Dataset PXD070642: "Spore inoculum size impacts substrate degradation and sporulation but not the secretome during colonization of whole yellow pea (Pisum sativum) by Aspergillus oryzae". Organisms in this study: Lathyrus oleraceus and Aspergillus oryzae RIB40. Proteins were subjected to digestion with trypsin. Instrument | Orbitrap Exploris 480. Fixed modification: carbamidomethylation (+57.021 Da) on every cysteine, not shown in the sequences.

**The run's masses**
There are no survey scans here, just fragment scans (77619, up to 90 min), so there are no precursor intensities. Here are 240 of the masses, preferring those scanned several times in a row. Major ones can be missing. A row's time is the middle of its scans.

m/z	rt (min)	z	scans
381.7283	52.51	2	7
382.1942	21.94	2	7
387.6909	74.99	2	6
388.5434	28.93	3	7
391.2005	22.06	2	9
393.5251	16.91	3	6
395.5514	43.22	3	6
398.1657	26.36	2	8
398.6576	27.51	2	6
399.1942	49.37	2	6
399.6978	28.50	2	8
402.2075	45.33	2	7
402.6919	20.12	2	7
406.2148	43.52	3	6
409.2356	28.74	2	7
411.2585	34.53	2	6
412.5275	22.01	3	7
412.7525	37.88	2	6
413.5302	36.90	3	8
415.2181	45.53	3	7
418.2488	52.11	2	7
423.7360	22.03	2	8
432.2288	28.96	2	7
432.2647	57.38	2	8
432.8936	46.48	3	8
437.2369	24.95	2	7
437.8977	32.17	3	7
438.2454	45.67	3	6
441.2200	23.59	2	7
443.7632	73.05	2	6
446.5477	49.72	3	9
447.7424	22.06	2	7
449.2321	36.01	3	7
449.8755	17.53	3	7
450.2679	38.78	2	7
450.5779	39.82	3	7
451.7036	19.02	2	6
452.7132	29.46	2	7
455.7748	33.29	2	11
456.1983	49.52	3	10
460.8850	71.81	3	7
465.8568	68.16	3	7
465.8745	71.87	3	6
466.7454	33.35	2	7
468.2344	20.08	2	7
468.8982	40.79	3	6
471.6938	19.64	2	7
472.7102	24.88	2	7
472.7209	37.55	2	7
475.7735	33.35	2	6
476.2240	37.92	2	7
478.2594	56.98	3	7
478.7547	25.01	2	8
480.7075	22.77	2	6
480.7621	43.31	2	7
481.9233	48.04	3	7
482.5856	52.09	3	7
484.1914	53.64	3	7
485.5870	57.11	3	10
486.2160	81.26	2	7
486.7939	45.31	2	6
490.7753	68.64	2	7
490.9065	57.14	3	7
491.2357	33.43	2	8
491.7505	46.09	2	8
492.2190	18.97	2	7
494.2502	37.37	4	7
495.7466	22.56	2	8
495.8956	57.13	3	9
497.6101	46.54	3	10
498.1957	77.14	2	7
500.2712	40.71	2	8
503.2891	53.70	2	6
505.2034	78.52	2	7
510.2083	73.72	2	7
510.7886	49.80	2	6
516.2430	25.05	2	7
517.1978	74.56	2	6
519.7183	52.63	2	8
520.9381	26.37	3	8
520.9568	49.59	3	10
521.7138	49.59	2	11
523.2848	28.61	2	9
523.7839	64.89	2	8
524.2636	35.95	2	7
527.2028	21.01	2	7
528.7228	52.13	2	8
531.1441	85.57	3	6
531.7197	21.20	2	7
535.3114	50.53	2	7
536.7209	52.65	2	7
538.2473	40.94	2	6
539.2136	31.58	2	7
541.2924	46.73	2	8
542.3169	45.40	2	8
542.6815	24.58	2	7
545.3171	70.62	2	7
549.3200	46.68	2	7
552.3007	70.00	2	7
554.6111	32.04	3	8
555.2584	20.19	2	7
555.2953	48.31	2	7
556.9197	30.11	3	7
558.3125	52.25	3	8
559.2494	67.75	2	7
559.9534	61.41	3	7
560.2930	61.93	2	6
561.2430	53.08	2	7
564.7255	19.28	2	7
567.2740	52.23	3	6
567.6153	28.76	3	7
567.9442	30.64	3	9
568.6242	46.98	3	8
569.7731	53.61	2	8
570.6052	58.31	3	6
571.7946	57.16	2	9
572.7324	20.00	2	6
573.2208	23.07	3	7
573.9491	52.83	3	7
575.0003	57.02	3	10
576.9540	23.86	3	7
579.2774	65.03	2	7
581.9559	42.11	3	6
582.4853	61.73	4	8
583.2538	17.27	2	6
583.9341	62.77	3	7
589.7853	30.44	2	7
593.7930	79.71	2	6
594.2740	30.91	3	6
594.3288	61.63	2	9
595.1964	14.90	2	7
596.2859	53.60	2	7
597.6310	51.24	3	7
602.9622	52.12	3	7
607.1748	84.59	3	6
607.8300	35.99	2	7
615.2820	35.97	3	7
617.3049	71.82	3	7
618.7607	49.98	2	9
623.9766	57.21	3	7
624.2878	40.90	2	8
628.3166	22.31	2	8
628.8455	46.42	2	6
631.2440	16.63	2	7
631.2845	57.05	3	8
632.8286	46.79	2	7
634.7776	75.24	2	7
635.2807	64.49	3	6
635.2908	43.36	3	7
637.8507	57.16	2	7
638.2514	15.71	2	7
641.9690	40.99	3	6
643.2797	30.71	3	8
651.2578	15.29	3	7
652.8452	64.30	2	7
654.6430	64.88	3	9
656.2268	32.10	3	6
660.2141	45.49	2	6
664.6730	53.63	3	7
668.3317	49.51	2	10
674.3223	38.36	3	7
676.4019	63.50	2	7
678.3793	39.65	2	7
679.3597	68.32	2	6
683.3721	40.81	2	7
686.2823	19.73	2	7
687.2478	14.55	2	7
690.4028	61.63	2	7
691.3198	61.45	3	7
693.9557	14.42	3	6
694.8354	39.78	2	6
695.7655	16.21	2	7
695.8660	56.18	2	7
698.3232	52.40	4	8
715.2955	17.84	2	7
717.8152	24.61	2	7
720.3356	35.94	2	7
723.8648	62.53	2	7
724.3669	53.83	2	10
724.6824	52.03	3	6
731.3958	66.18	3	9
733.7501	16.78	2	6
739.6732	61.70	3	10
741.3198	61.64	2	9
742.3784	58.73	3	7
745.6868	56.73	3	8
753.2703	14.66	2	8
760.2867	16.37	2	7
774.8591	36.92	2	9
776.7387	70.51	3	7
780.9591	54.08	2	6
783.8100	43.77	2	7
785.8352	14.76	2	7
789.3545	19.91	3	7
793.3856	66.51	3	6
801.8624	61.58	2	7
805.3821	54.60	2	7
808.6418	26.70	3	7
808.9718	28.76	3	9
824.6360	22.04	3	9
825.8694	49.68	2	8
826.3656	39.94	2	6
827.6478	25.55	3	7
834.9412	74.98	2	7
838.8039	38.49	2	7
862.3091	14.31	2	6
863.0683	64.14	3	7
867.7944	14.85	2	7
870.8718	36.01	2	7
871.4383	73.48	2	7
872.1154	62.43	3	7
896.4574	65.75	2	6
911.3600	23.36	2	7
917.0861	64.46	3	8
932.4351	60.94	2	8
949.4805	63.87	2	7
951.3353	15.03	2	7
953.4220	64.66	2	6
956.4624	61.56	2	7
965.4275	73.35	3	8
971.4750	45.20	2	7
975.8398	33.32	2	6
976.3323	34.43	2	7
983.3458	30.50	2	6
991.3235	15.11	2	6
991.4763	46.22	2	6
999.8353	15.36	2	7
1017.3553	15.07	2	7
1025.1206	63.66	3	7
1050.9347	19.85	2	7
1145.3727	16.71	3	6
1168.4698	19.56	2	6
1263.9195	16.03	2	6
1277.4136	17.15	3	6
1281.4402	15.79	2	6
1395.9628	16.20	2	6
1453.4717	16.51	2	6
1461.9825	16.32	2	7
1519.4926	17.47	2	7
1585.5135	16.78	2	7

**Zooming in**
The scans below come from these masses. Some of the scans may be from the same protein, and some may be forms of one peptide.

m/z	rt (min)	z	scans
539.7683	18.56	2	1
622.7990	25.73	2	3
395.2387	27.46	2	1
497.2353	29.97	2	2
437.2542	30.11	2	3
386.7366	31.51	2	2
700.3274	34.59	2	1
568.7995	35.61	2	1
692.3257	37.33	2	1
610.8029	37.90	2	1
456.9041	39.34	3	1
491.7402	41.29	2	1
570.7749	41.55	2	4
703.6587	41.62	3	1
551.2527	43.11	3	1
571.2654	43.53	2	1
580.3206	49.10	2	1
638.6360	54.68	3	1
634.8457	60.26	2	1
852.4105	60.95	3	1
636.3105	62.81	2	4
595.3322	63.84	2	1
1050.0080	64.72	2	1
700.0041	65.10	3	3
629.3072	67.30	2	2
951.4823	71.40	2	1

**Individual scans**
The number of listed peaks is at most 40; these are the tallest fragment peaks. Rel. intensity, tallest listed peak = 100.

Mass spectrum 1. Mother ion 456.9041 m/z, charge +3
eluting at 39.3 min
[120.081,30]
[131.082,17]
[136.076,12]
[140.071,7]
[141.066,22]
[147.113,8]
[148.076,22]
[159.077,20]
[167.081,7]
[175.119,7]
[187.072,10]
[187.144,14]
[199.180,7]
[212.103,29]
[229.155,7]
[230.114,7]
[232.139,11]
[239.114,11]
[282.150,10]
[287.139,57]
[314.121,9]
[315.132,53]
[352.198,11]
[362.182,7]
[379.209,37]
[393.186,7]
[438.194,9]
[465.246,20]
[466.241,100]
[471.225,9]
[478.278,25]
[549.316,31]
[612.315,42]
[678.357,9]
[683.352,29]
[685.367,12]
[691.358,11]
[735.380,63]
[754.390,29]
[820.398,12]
Assignments: 175.119: y1, 232.139: y2, 379.209: y3, 478.278: y4, 549.316: y5, 678.357: y6, 735.380: y7, 239.114: b2, 352.198: b3, 466.241: b4, 282.150: b5 2+, 691.358: b7, 820.398: b8, 362.182: y3-NH3, 159.077: int GE-CO, 187.072: int GE, 212.103: int NP, 120.081: immonium F
First choice: THLNPAGEAVFGR (confidence 0.99)

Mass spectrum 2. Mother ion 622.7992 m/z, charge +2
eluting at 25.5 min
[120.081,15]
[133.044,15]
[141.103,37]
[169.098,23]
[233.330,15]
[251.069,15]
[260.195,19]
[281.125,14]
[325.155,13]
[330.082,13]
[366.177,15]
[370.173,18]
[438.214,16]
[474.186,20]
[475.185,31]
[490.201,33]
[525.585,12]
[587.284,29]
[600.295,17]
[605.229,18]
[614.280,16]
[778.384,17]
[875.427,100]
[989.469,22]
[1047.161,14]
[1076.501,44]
Assignments: 260.195: y2, 778.384: y7, 875.427: y8, 438.214: y8 2+, 989.469: y9, 1076.501: y10, 587.284: y11 2+, 169.098: b2, 370.173: b4, 141.103: a2, 614.280: prec-NH3 2+, 133.044: immonium C(cam)
First choice: APSNPSCAAELK (confidence 0.99)

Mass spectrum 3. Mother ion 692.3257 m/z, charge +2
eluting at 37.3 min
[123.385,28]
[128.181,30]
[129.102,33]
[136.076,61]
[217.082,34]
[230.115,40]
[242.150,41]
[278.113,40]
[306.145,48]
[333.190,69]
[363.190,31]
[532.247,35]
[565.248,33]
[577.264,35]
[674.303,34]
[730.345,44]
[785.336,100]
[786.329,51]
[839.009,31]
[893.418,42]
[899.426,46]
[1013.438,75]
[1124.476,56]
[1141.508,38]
Assignments: 363.190: y3, 565.248: y5, 785.336: y7, 1013.438: y9, 1141.508: y10, 242.150: b3, 129.102: y1-H2O, 1124.476: y10-NH3, 217.082: int SE, 136.076: immonium Y
First choice: GAIQDIGYDSSEK at M+1 (confidence 0.90)

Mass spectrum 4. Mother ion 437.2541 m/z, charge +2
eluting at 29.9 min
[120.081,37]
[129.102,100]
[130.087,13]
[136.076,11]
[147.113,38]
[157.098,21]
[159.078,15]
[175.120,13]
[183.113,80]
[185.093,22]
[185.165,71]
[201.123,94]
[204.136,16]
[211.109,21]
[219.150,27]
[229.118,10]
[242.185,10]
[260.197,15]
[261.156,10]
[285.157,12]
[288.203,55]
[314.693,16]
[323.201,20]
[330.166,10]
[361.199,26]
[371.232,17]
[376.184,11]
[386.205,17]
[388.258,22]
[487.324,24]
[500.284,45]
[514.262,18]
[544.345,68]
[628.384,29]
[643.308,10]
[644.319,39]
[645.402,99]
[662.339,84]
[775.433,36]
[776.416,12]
Assignments: 147.113: y1, 260.197: y2, 388.258: y3, 487.324: y4, 544.345: y5, 323.201: y6 2+, 229.118: b2, 330.166: b3, 129.102: y1-H2O, 130.087: y1-NH3, 242.185: y2-H2O, 371.232: y3-NH3, 211.109: b2-H2O, 201.123: a2, 285.157: int GVQ, 386.205: int TGVQ
First choice: EVTGVQLK (confidence 0.98)

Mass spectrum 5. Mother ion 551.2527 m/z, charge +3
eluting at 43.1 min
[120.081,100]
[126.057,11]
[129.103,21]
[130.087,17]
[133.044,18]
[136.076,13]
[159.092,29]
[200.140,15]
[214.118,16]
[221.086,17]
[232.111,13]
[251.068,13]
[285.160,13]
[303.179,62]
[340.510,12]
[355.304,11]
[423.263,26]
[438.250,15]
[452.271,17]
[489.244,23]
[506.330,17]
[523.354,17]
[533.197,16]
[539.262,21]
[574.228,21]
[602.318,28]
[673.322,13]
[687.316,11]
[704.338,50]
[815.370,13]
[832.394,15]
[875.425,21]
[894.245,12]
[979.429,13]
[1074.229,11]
Assignments: 303.179: y2, 489.244: y4, 704.338: y6, 832.394: y7, 214.118: b2, 285.160: b3, 574.228: b5, 687.316: y6-NH3, 815.370: y7-NH3, 120.081: immonium F, 133.044: immonium C(cam)
First choice: VNAECVFQNTADQR (confidence 0.99)

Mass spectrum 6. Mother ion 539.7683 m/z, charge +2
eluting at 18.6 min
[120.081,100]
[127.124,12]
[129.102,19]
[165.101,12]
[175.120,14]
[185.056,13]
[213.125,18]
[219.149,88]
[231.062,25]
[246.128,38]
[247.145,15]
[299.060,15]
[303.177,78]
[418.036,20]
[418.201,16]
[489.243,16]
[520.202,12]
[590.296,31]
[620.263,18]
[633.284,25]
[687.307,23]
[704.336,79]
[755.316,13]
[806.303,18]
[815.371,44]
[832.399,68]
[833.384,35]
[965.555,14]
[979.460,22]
Relative to scan 5, this peptide measures about 573.21 Da lighter. Recurring here: scan 5's y2, y6 and y7.
Assignments: 175.120: y1, 303.177: y2, 418.201: y3, 704.336: y6, 832.399: y7, 979.460: y8, 247.145: b2, 489.243: b4, 590.296: b5, 687.307: y6-NH3, 815.371: y7-NH3, 219.149: a2, 120.081: immonium F
First choice: VFQNTADQR (confidence 0.99)

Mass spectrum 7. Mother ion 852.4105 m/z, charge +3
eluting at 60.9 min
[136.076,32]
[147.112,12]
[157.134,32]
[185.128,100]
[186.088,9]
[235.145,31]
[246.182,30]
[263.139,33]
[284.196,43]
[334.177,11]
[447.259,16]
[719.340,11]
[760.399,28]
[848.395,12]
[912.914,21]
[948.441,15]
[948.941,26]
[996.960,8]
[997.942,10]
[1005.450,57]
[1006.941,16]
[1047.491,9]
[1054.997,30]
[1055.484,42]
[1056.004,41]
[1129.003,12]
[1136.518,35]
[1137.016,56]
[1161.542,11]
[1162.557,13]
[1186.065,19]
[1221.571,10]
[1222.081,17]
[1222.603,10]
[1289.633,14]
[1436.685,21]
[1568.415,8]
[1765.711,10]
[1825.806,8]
Assignments: 147.112: y1, 246.182: y2, 760.399: y6, 1047.491: y9, 1161.542: y10, 1289.633: y11, 1436.685: y12, 848.395: y14 2+, 912.914: y15 2+, 948.441: y16 2+, 1005.450: y17 2+, 1054.997: y18 2+, 1136.518: y19 2+, 1186.065: y20 2+, 1221.571: y21 2+, 185.128: b2, 284.196: b3, 447.259: b4, 157.134: a2, 186.088: int NA, 235.145: int VY-CO, 263.139: int VY, 334.177: int AVY, 136.076: immonium Y, 948.941: y16 2+ isotope, 1137.016: y19 2+ isotope, 1222.081: y21 2+ isotope
First choice: IAVYVNAECVFQNTADQRDDVK (confidence 0.99)

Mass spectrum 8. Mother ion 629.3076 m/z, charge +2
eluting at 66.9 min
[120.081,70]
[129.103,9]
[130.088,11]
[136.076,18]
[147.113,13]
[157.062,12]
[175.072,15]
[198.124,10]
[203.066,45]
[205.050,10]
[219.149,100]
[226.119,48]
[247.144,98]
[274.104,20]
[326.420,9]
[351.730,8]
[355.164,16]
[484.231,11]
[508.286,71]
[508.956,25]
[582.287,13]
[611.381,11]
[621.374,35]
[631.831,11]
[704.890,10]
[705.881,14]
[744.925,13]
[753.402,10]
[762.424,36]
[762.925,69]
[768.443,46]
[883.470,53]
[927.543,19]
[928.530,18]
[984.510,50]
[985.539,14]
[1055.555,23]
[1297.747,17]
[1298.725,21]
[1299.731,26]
Assignments: 508.286: y4, 621.374: y5, 768.443: y6, 883.470: y7, 984.510: y8, 1055.555: y9, 203.066: b2, 274.104: b3, 175.072: a2, 120.081: immonium F, 136.076: immonium Y
First choice: SDATDFIGYLR (confidence 0.99)

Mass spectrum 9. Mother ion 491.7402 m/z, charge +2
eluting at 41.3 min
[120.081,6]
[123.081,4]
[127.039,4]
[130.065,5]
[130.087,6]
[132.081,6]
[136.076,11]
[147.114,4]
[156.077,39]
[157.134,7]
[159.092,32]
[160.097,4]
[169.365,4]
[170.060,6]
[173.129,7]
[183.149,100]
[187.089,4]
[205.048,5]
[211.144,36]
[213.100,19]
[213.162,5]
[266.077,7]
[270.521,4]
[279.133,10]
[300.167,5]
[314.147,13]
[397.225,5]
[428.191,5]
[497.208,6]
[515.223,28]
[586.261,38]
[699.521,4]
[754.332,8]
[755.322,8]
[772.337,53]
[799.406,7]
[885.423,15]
Assignments: 156.077: y1, 213.100: y2, 314.147: y3, 428.191: y4, 515.223: y5, 586.261: y6, 772.337: y7, 885.423: y8, 211.144: b2, 397.225: b3, 497.208: y5-H2O, 754.332: y7-H2O, 755.322: y7-NH3, 183.149: a2, 159.092: immonium W, 160.097: immonium W isotope
First choice: PLWASNTGH (confidence 0.99)

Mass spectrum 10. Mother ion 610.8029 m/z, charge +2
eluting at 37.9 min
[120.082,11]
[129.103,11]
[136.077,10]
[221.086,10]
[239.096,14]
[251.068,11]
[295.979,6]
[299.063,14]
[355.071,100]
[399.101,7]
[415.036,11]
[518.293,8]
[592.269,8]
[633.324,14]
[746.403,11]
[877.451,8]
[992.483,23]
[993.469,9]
Assignments: 518.293: y5, 633.324: y6, 746.403: y7, 877.451: y8, 992.483: y9, 129.103: y1-H2O
First choice: VQDMIDNGLSK at M+1 (confidence 0.99)

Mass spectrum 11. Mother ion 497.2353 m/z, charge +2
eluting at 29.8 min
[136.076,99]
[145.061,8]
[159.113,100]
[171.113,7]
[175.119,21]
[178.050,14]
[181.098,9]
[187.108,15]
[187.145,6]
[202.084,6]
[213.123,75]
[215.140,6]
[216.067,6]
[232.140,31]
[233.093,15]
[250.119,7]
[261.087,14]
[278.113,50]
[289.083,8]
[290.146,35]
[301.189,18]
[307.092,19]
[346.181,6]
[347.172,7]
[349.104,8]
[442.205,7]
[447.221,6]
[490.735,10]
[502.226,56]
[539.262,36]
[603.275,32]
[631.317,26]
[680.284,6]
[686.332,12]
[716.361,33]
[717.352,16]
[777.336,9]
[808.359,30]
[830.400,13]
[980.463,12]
Assignments: 175.119: y1, 290.146: y2, 502.226: y4, 603.275: y5, 716.361: y6, 830.400: y7, 278.113: b2, 261.087: b2-NH3, 250.119: a2, 187.145: int LT-CO, 215.140: int LT, 136.076: immonium Y
First choice: YNLTPDDR (confidence 0.99)

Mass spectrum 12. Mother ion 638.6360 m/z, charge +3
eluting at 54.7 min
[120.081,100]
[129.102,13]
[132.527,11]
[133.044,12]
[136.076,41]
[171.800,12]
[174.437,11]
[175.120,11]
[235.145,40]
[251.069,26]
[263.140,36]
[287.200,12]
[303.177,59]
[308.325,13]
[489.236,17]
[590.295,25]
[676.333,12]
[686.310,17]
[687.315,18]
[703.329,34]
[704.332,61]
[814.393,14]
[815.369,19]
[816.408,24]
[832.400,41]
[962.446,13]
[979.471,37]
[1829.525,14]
Compared with scan 5, the neutral mass is about 262.15 Da heavier. The peaks in common include that scan's y2, y4, y6 and y7.
Assignments: 175.120: y1, 303.177: y2, 489.236: y4, 590.295: y5, 704.332: y6, 832.400: y7, 979.471: y8, 263.140: b2, 676.333: b6, 686.310: y6-H2O, 687.315: y6-NH3, 814.393: y7-H2O, 815.369: y7-NH3, 962.446: y8-NH3, 235.145: a2, 120.081: immonium F, 133.044: immonium C(cam), 136.076: immonium Y
First choice: VYVNAECVFQNTADQR (confidence 0.90)

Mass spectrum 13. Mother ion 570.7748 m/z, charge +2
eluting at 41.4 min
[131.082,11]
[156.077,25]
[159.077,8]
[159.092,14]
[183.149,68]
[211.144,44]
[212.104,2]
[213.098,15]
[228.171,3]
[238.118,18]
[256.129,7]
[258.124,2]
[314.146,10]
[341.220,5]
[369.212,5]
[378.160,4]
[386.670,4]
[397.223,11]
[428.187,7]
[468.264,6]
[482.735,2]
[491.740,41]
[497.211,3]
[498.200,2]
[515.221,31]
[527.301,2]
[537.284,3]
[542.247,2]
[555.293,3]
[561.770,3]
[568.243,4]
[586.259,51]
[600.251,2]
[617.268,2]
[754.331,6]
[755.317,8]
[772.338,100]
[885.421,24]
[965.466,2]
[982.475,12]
Relative to scan 9, the neutral mass is about 158.07 Da heavier. The peaks in common include that scan's y1, y2, y3, y4, y5, y6, y7 and y8. Moved by the same mass: that scan's b2 to 369.212 (b4 here), b3 to 555.293 (b5 here).
Assignments: 156.077: y1, 213.098: y2, 314.146: y3, 428.187: y4, 515.221: y5, 586.259: y6, 772.338: y7, 386.670: y7 2+, 885.421: y8, 982.475: y9, 491.740: y9 2+, 159.077: b2, 256.129: b3, 369.212: b4, 555.293: b5, 497.211: y5-H2O, 568.243: y6-H2O, 754.331: y7-H2O, 755.317: y7-NH3, 378.160: y7-NH3 2+, 482.735: y9-H2O 2+, 238.118: b3-H2O, 537.284: b5-H2O, 131.082: a2, 341.220: a4, 527.301: a5, 561.770: prec-H2O 2+, 183.149: int PL-CO, 211.144: int PL, 258.124: int WA, 397.223: int PLW, 468.264: int PLWA, 159.092: immonium W
First choice: GTPLWASNTGH (confidence 0.99)

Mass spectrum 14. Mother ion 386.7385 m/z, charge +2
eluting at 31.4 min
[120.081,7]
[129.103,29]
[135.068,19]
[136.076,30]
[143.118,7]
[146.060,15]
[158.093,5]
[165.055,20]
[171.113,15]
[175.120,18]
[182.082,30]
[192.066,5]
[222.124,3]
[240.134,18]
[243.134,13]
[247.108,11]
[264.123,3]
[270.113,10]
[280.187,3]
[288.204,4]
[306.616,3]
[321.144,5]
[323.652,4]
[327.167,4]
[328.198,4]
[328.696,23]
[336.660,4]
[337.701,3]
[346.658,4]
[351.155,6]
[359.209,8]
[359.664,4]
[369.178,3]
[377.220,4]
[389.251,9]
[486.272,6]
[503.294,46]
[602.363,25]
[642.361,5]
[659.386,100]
Assignments: 175.120: y1, 288.204: y2, 389.251: y3, 503.294: y4, 602.363: y5, 659.386: y6, 171.113: b2, 158.093: y1-NH3, 486.272: y4-NH3, 642.361: y6-NH3, 143.118: a2
First choice: LGVNTIR (confidence 0.99)

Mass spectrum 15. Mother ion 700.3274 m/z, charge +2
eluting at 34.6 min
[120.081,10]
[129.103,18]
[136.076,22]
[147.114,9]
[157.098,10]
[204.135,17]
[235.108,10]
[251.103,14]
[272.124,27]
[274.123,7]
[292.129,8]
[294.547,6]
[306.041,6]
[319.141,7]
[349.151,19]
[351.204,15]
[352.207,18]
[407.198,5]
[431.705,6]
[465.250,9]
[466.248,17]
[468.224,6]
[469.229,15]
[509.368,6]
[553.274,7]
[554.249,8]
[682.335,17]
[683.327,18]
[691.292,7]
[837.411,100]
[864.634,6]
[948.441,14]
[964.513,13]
Assignments: 147.114: y1, 683.327: y7, 837.411: y9, 157.098: b2, 272.124: b3, 948.441: y10-NH3, 129.103: a2, 292.129: int YQ, 120.081: immonium F, 136.076: immonium Y
First choice: GVDYQPGGSSGFTK (confidence 0.90)

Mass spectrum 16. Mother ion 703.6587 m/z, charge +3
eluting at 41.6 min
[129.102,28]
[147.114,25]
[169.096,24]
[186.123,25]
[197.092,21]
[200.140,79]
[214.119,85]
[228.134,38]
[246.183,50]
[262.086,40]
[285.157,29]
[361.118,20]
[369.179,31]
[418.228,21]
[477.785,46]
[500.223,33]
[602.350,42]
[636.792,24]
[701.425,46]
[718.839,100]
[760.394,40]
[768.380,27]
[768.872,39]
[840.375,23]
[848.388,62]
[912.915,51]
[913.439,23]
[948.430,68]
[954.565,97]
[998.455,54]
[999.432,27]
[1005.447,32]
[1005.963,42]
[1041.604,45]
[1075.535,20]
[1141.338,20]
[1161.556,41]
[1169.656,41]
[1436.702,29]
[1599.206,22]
Against scan 7, the neutral mass is about 446.26 Da lighter. Recurring here: that scan's y1, y2, y6, y10, y12, y14 2+, y15 2+ and y17 2+.
Assignments: 147.114: y1, 246.183: y2, 760.394: y6, 1161.556: y10, 1436.702: y12, 718.839: y12 2+, 768.380: y13 2+, 848.388: y14 2+, 912.915: y15 2+, 1005.447: y17 2+, 214.119: b2, 285.157: b3, 948.430: b8, 129.102: y1-H2O, 636.792: y11-NH3 2+, 197.092: b2-NH3, 186.123: a2, 361.118: int AEC
First choice: VNAECVFQNTADQRDDVK (confidence 0.99)

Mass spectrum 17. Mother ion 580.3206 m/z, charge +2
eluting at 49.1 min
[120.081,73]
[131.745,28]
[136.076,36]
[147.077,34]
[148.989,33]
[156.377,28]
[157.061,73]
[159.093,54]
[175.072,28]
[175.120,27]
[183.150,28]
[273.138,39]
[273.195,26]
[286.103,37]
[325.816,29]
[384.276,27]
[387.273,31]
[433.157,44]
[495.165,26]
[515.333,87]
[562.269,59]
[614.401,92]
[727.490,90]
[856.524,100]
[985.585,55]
Assignments: 175.120: y1, 387.273: y3, 515.333: y4, 614.401: y5, 727.490: y6, 856.524: y7, 985.585: y8, 175.072: b2, 433.157: b4, 157.061: b2-H2O, 286.103: b3-H2O, 147.077: a2
First choice: SSEELVQIVR (confidence 0.99)

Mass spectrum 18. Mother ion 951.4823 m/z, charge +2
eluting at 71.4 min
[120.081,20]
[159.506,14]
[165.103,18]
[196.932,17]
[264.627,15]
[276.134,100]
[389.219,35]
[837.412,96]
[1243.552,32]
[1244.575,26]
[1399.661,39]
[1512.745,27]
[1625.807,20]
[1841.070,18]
Assignments: 837.412: y9, 1243.552: y12, 1399.661: y14, 1512.745: y15, 1625.807: y16, 276.134: b2, 389.219: b3, 120.081: immonium F
First choice: FQILGVDYQPGGSSGFTK at M+1 (confidence 0.90)

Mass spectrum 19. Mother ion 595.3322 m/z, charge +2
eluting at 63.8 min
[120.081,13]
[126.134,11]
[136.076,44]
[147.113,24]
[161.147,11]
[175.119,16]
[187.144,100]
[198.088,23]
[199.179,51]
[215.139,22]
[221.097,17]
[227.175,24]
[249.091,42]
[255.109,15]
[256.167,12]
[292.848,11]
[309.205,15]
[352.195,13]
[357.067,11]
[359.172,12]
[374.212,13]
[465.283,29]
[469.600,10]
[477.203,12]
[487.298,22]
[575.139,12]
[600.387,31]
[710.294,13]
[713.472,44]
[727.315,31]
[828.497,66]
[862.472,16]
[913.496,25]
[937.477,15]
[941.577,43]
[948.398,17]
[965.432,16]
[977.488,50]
Assignments: 175.119: y1, 374.212: y3, 487.298: y4, 600.387: y5, 713.472: y6, 828.497: y7, 941.577: y8, 249.091: b2, 477.203: b4, 221.097: a2
First choice: M[Oxidation]TLDLLLQAR (confidence 0.99)

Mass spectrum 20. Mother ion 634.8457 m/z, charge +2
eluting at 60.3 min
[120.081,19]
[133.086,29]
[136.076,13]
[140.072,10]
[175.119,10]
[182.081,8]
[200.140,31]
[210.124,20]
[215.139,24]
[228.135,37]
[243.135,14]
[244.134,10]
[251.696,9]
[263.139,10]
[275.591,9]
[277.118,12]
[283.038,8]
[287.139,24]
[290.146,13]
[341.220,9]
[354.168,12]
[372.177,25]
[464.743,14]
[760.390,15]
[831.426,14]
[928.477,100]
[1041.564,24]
Assignments: 175.119: y1, 290.146: y2, 760.390: y6, 831.426: y7, 928.477: y8, 464.743: y8 2+, 1041.564: y9, 228.135: b2, 341.220: b3, 210.124: b2-H2O, 200.140: a2, 215.139: int EL-CO, 243.135: int EL
First choice: QVIPAELLDDR (confidence 0.99)

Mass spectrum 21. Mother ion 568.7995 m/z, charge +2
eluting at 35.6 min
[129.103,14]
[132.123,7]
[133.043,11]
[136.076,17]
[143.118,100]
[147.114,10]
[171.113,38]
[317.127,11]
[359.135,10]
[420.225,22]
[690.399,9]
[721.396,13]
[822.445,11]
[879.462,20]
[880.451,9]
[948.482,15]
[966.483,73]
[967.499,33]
Assignments: 147.114: y1, 420.225: y3, 721.396: y6, 822.445: y7, 879.462: y8, 966.483: y9, 171.113: b2, 129.103: y1-H2O, 948.482: y9-H2O, 143.118: a2
First choice: AVSGTTTVSWK (confidence 0.99)

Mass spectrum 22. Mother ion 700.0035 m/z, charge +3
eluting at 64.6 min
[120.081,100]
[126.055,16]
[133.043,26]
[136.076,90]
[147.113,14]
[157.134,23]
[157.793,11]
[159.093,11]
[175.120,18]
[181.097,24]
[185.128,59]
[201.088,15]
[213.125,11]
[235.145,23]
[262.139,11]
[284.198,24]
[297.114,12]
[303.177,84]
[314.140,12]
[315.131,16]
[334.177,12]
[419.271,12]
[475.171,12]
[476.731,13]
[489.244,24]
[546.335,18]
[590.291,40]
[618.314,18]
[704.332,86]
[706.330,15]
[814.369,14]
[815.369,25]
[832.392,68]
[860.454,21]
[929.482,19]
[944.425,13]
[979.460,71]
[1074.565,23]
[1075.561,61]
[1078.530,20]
Relative to scan 12, the neutral mass is about 184.10 Da heavier. The peaks in common include that scan's y1, y2, y4, y5, y6, y7 and y8. Moved by the same mass: scan 12's b6 to 860.454 (b8 here).
Assignments: 175.120: y1, 303.177: y2, 489.244: y4, 590.291: y5, 704.332: y6, 832.392: y7, 979.460: y8, 1078.530: y9, 185.128: b2, 284.198: b3, 546.335: b5, 860.454: b8, 815.369: y7-NH3, 157.134: a2, 201.088: int AE, 315.131: int NAE, 334.177: int AVY, 120.081: immonium F, 133.043: immonium C(cam), 136.076: immonium Y
First choice: IAVYVNAECVFQNTADQR (confidence 0.99)

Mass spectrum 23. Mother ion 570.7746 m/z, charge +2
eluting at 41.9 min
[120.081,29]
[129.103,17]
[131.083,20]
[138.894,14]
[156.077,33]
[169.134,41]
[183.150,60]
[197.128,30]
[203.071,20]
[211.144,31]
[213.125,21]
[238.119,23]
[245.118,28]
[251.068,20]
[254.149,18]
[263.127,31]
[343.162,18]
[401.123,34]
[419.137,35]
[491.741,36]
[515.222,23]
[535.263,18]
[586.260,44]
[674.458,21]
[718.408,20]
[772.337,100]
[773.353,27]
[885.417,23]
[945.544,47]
The same precursor as scan 13 and at about the same time. The peaks in common include that scan's y1, y5, y6, y7, y8 and y9 2+.
Assignments: 156.077: y1, 515.222: y5, 586.260: y6, 772.337: y7, 885.417: y8, 491.741: y9 2+, 238.119: b3-H2O, 131.083: a2
First choice: GTPLWASNTGH (confidence 0.99)

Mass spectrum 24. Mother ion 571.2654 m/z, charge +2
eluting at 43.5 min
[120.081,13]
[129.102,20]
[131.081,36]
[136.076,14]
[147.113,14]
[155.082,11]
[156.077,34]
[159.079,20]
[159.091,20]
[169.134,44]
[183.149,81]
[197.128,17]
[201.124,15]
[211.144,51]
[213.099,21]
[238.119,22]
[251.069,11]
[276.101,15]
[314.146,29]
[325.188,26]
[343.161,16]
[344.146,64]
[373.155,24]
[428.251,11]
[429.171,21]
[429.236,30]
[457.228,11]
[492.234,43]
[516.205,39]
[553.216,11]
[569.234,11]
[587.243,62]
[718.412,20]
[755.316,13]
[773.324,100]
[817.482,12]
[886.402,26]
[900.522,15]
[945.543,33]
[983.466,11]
Compared with scan 13, this peptide measures about 0.98 Da heavier. Shared peaks include scan 13's b2, y1, y2 and y3. Shifted by that mass: scan 13's y4 to 429.171, y5 to 516.205, y6 to 587.243, y7 to 773.324, y8 to 886.402.
Assignments: 156.077: y1, 213.099: y2, 314.146: y3, 429.171: y4, 516.205: y5, 587.243: y6, 773.324: y7, 886.402: y8, 983.466: y9, 492.234: y9 2+, 159.079: b2, 569.234: y6-H2O, 755.316: y7-H2O, 238.119: b3-H2O, 131.081: a2, 183.149: int PL-CO, 211.144: int PL, 159.091: immonium W
First choice: GTPLWASN[Deamidated]TGH (confidence 0.99)

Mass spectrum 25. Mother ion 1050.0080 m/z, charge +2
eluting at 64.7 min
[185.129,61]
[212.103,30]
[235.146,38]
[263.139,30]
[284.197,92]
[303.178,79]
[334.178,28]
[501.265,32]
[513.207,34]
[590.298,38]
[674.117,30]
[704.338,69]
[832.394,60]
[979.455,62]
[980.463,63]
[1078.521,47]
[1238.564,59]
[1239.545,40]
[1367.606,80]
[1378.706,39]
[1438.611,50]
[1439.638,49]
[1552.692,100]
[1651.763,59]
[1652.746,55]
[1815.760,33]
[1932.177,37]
Assignments: 303.178: y2, 590.298: y5, 704.338: y6, 832.394: y7, 979.455: y8, 1078.521: y9, 1238.564: y10, 1367.606: y11, 1438.611: y12, 1552.692: y13, 1651.763: y14, 185.129: b2, 284.197: b3, 235.146: int VY-CO, 263.139: int VY, 334.178: int AVY, 980.463: y8 isotope
First choice: IAVYVNAECVFQNTADQR at M+1 (confidence 0.99)

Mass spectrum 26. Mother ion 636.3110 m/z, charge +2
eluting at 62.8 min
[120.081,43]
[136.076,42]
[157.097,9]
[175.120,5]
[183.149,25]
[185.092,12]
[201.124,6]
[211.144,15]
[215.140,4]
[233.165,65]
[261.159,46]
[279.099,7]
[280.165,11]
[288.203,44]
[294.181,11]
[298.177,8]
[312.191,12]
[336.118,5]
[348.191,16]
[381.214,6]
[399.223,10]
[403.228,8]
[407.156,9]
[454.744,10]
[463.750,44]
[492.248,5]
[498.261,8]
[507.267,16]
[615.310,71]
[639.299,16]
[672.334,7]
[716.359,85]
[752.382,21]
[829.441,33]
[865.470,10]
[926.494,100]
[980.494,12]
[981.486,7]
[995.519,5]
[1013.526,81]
Assignments: 294.181: y2, 639.299: y5, 752.382: y6, 865.470: y7, 980.494: y8, 407.156: b4, 615.310: b6-H2O, 716.359: b7-H2O, 336.118: int GYD, 120.081: immonium F, 136.076: immonium Y
First choice: AGYDILTEDFK (confidence 0.99)

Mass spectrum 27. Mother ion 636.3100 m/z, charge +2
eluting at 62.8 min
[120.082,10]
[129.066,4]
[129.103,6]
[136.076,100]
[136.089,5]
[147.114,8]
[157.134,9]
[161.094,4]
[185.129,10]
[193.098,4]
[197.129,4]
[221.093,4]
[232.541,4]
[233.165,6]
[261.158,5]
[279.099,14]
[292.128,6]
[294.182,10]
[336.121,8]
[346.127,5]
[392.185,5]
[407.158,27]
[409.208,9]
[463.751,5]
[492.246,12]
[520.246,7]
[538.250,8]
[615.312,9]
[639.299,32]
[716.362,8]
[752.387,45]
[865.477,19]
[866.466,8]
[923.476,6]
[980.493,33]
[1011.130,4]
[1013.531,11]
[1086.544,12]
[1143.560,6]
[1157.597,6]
The same precursor as scan 26 and at about the same time. Recurring here: scan 26's b4, y2, y5, y6, y7 and y8.
Assignments: 147.114: y1, 294.182: y2, 409.208: y3, 538.250: y4, 639.299: y5, 752.387: y6, 865.477: y7, 980.493: y8, 1143.560: y9, 129.066: b2, 292.128: b3, 407.158: b4, 520.246: b5, 129.103: y1-H2O, 392.185: y3-NH3, 615.312: b6-H2O, 716.362: b7-H2O, 492.246: a5, 193.098: int GY-CO, 221.093: int GY, 279.099: int YD, 336.121: int GYD, 346.127: int TED, 120.082: immonium F, 136.076: immonium Y
First choice: AGYDILTEDFK (confidence 0.99)

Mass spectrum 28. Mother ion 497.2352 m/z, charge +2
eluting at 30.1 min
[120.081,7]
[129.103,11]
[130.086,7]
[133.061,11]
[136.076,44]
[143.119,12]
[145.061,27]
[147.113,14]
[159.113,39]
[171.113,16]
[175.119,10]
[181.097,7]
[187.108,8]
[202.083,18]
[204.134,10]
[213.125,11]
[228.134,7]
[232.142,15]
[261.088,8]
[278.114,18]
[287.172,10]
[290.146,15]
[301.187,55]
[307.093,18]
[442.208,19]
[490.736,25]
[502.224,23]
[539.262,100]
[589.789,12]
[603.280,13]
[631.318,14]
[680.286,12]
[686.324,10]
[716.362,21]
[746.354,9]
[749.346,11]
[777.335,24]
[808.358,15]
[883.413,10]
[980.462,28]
Same precursor as scan 11 and at about the same time. Recurring here: that scan's b2, y1, y2, y4, y5 and y6.
Assignments: 175.119: y1, 290.146: y2, 502.224: y4, 603.280: y5, 716.362: y6, 278.114: b2, 261.088: b2-NH3, 686.324: b6-H2O, 136.076: immonium Y
First choice: YNLTPDDR (confidence 0.99)

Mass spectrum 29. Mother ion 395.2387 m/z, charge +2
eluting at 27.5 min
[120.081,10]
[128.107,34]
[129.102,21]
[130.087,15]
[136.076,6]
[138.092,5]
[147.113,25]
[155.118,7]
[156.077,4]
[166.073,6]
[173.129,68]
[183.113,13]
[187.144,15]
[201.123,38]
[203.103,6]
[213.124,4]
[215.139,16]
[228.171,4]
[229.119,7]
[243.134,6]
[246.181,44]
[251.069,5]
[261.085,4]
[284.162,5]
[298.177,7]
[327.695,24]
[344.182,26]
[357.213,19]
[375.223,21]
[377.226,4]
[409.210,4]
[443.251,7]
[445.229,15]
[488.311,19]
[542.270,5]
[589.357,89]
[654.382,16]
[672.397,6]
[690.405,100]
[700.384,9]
Assignments: 147.113: y1, 246.181: y2, 375.223: y3, 488.311: y4, 589.357: y5, 690.405: y6, 201.123: b2, 129.102: y1-H2O, 130.087: y1-NH3, 228.171: y2-H2O, 357.213: y3-H2O, 672.397: y6-H2O, 183.113: b2-H2O, 284.162: b3-H2O, 173.129: a2, 187.144: int TI-CO, 203.103: int TT, 215.139: int TI, 229.119: int EV, 243.134: int IE, 344.182: int TIE, 443.251: int TIEV, 445.229: int TTIE
First choice: VTTIEVK (confidence 0.99)

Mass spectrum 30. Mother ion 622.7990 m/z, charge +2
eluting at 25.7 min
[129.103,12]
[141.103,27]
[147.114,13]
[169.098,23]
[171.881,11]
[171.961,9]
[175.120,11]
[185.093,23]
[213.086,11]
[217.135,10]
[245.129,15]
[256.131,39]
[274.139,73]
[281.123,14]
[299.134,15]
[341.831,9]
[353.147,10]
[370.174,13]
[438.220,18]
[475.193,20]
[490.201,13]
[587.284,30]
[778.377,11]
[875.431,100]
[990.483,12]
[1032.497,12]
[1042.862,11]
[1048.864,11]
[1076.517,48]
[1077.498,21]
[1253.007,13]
The same precursor as scan 2 and at about the same time. Shared peaks include scan 2's b2, b4, y7, y8, y8 2+, y10 and y11 2+.
Assignments: 147.114: y1, 778.377: y7, 875.431: y8, 438.220: y8 2+, 1076.517: y10, 587.284: y11 2+, 169.098: b2, 256.131: b3, 370.174: b4, 129.103: y1-H2O, 353.147: b4-NH3, 141.103: a2, 185.093: int PS, 281.123: int PSN-H2O, 299.134: int PSN
First choice: APSNPSCAAELK (confidence 0.99)

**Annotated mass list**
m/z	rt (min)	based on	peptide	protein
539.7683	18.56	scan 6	VFQNTADQR	DNA, SC005 (Q2USA8)
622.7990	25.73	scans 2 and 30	APSNPSCAAELK	DNA, SC003 (Q2UIV8)
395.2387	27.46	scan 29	VTTIEVK	1,3-beta-glucanosyltransferase (Q2UHE9)
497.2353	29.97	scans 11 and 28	YNLTPDDR	DNA, SC113 (Q2U5G2)
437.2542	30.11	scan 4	EVTGVQLK	1,3-beta-glucanosyltransferase (Q2UHE9)
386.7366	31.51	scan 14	LGVNTIR	1,3-beta-glucanosyltransferase (Q2UHE9)
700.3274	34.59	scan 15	GVDYQPGGSSGFTK	1,3-beta-glucanosyltransferase (Q2UHE9)
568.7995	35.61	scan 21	AVSGTTTVSWK	DNA, SC113 (Q2U5G2)
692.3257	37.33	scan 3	GAIQDIGYDSSEK at M+1	S-adenosylmethionine synthase (Q2U2Q7)
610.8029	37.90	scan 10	VQDMIDNGLSK at M+1	1,3-beta-glucanosyltransferase (Q2UHE9)
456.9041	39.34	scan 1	THLNPAGEAVFGR	DNA, SC113 (Q2U5G2)
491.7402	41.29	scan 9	PLWASNTGH	DNA, SC005 (Q2USA8)
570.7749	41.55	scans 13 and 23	GTPLWASNTGH	DNA, SC005 (Q2USA8)
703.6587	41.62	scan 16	VNAECVFQNTADQRDDVK	DNA, SC005 (Q2USA8)
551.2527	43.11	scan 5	VNAECVFQNTADQR	DNA, SC005 (Q2USA8)
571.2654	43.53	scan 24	GTPLWASN[Deamidated]TGH	DNA, SC005 (Q2USA8)
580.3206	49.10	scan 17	SSEELVQIVR	S-adenosylmethionine synthase (Q2U2Q7)
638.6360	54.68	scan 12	VYVNAECVFQNTADQR	DNA, SC005 (Q2USA8)
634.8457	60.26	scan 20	QVIPAELLDDR	S-adenosylmethionine synthase (Q2U2Q7)
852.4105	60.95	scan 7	IAVYVNAECVFQNTADQRDDVK	DNA, SC005 (Q2USA8)
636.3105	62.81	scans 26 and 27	AGYDILTEDFK	1,3-beta-glucanosyltransferase (Q2UHE9)
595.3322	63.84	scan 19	M[Oxidation]TLDLLLQAR	DNA, SC113 (Q2U5G2)
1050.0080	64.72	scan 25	IAVYVNAECVFQNTADQR at M+1	DNA, SC005 (Q2USA8)
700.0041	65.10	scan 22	IAVYVNAECVFQNTADQR	DNA, SC005 (Q2USA8)
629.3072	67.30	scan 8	SDATDFIGYLR	DNA, SC003 (Q2UIV8)
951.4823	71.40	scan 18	FQILGVDYQPGGSSGFTK at M+1	1,3-beta-glucanosyltransferase (Q2UHE9)

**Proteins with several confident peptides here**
- Scans 1, 11, 19, 21 and 28: 4 peptides of DNA, SC113 (AO090113000155, Q2U5G2). These scans cover residues 62-72 and 190-220 of its 247 residues.
- Scans 2, 8 and 30: 2 peptides of DNA, SC003 (AO090003001458, Q2UIV8). These scans cover residues 25-35 and 143-154 of its 194 residues.
- Scans 3, 17 and 20: 3 peptides of S-adenosylmethionine synthase (AO090038000357, Q2U2Q7). These scans cover residues 80-92, 224-234 and 336-345 of its 390 residues.
- Scans 4, 10, 14, 15, 18, 26, 27 and 29: 7 peptides of 1,3-beta-glucanosyltransferase (AO090023000474, Q2UHE9). These scans cover residues 22-28, 41-58, 79-85, 244-254, 375-385 and 410-417 of its 473 residues.
- Scans 5, 6, 7, 9, 12, 13, 16, 22, 23, 24 and 25: 8 peptides of DNA, SC005 (AO090005000502, Q2USA8). These scans cover residues 34-55 and 104-114 of its 114 residues.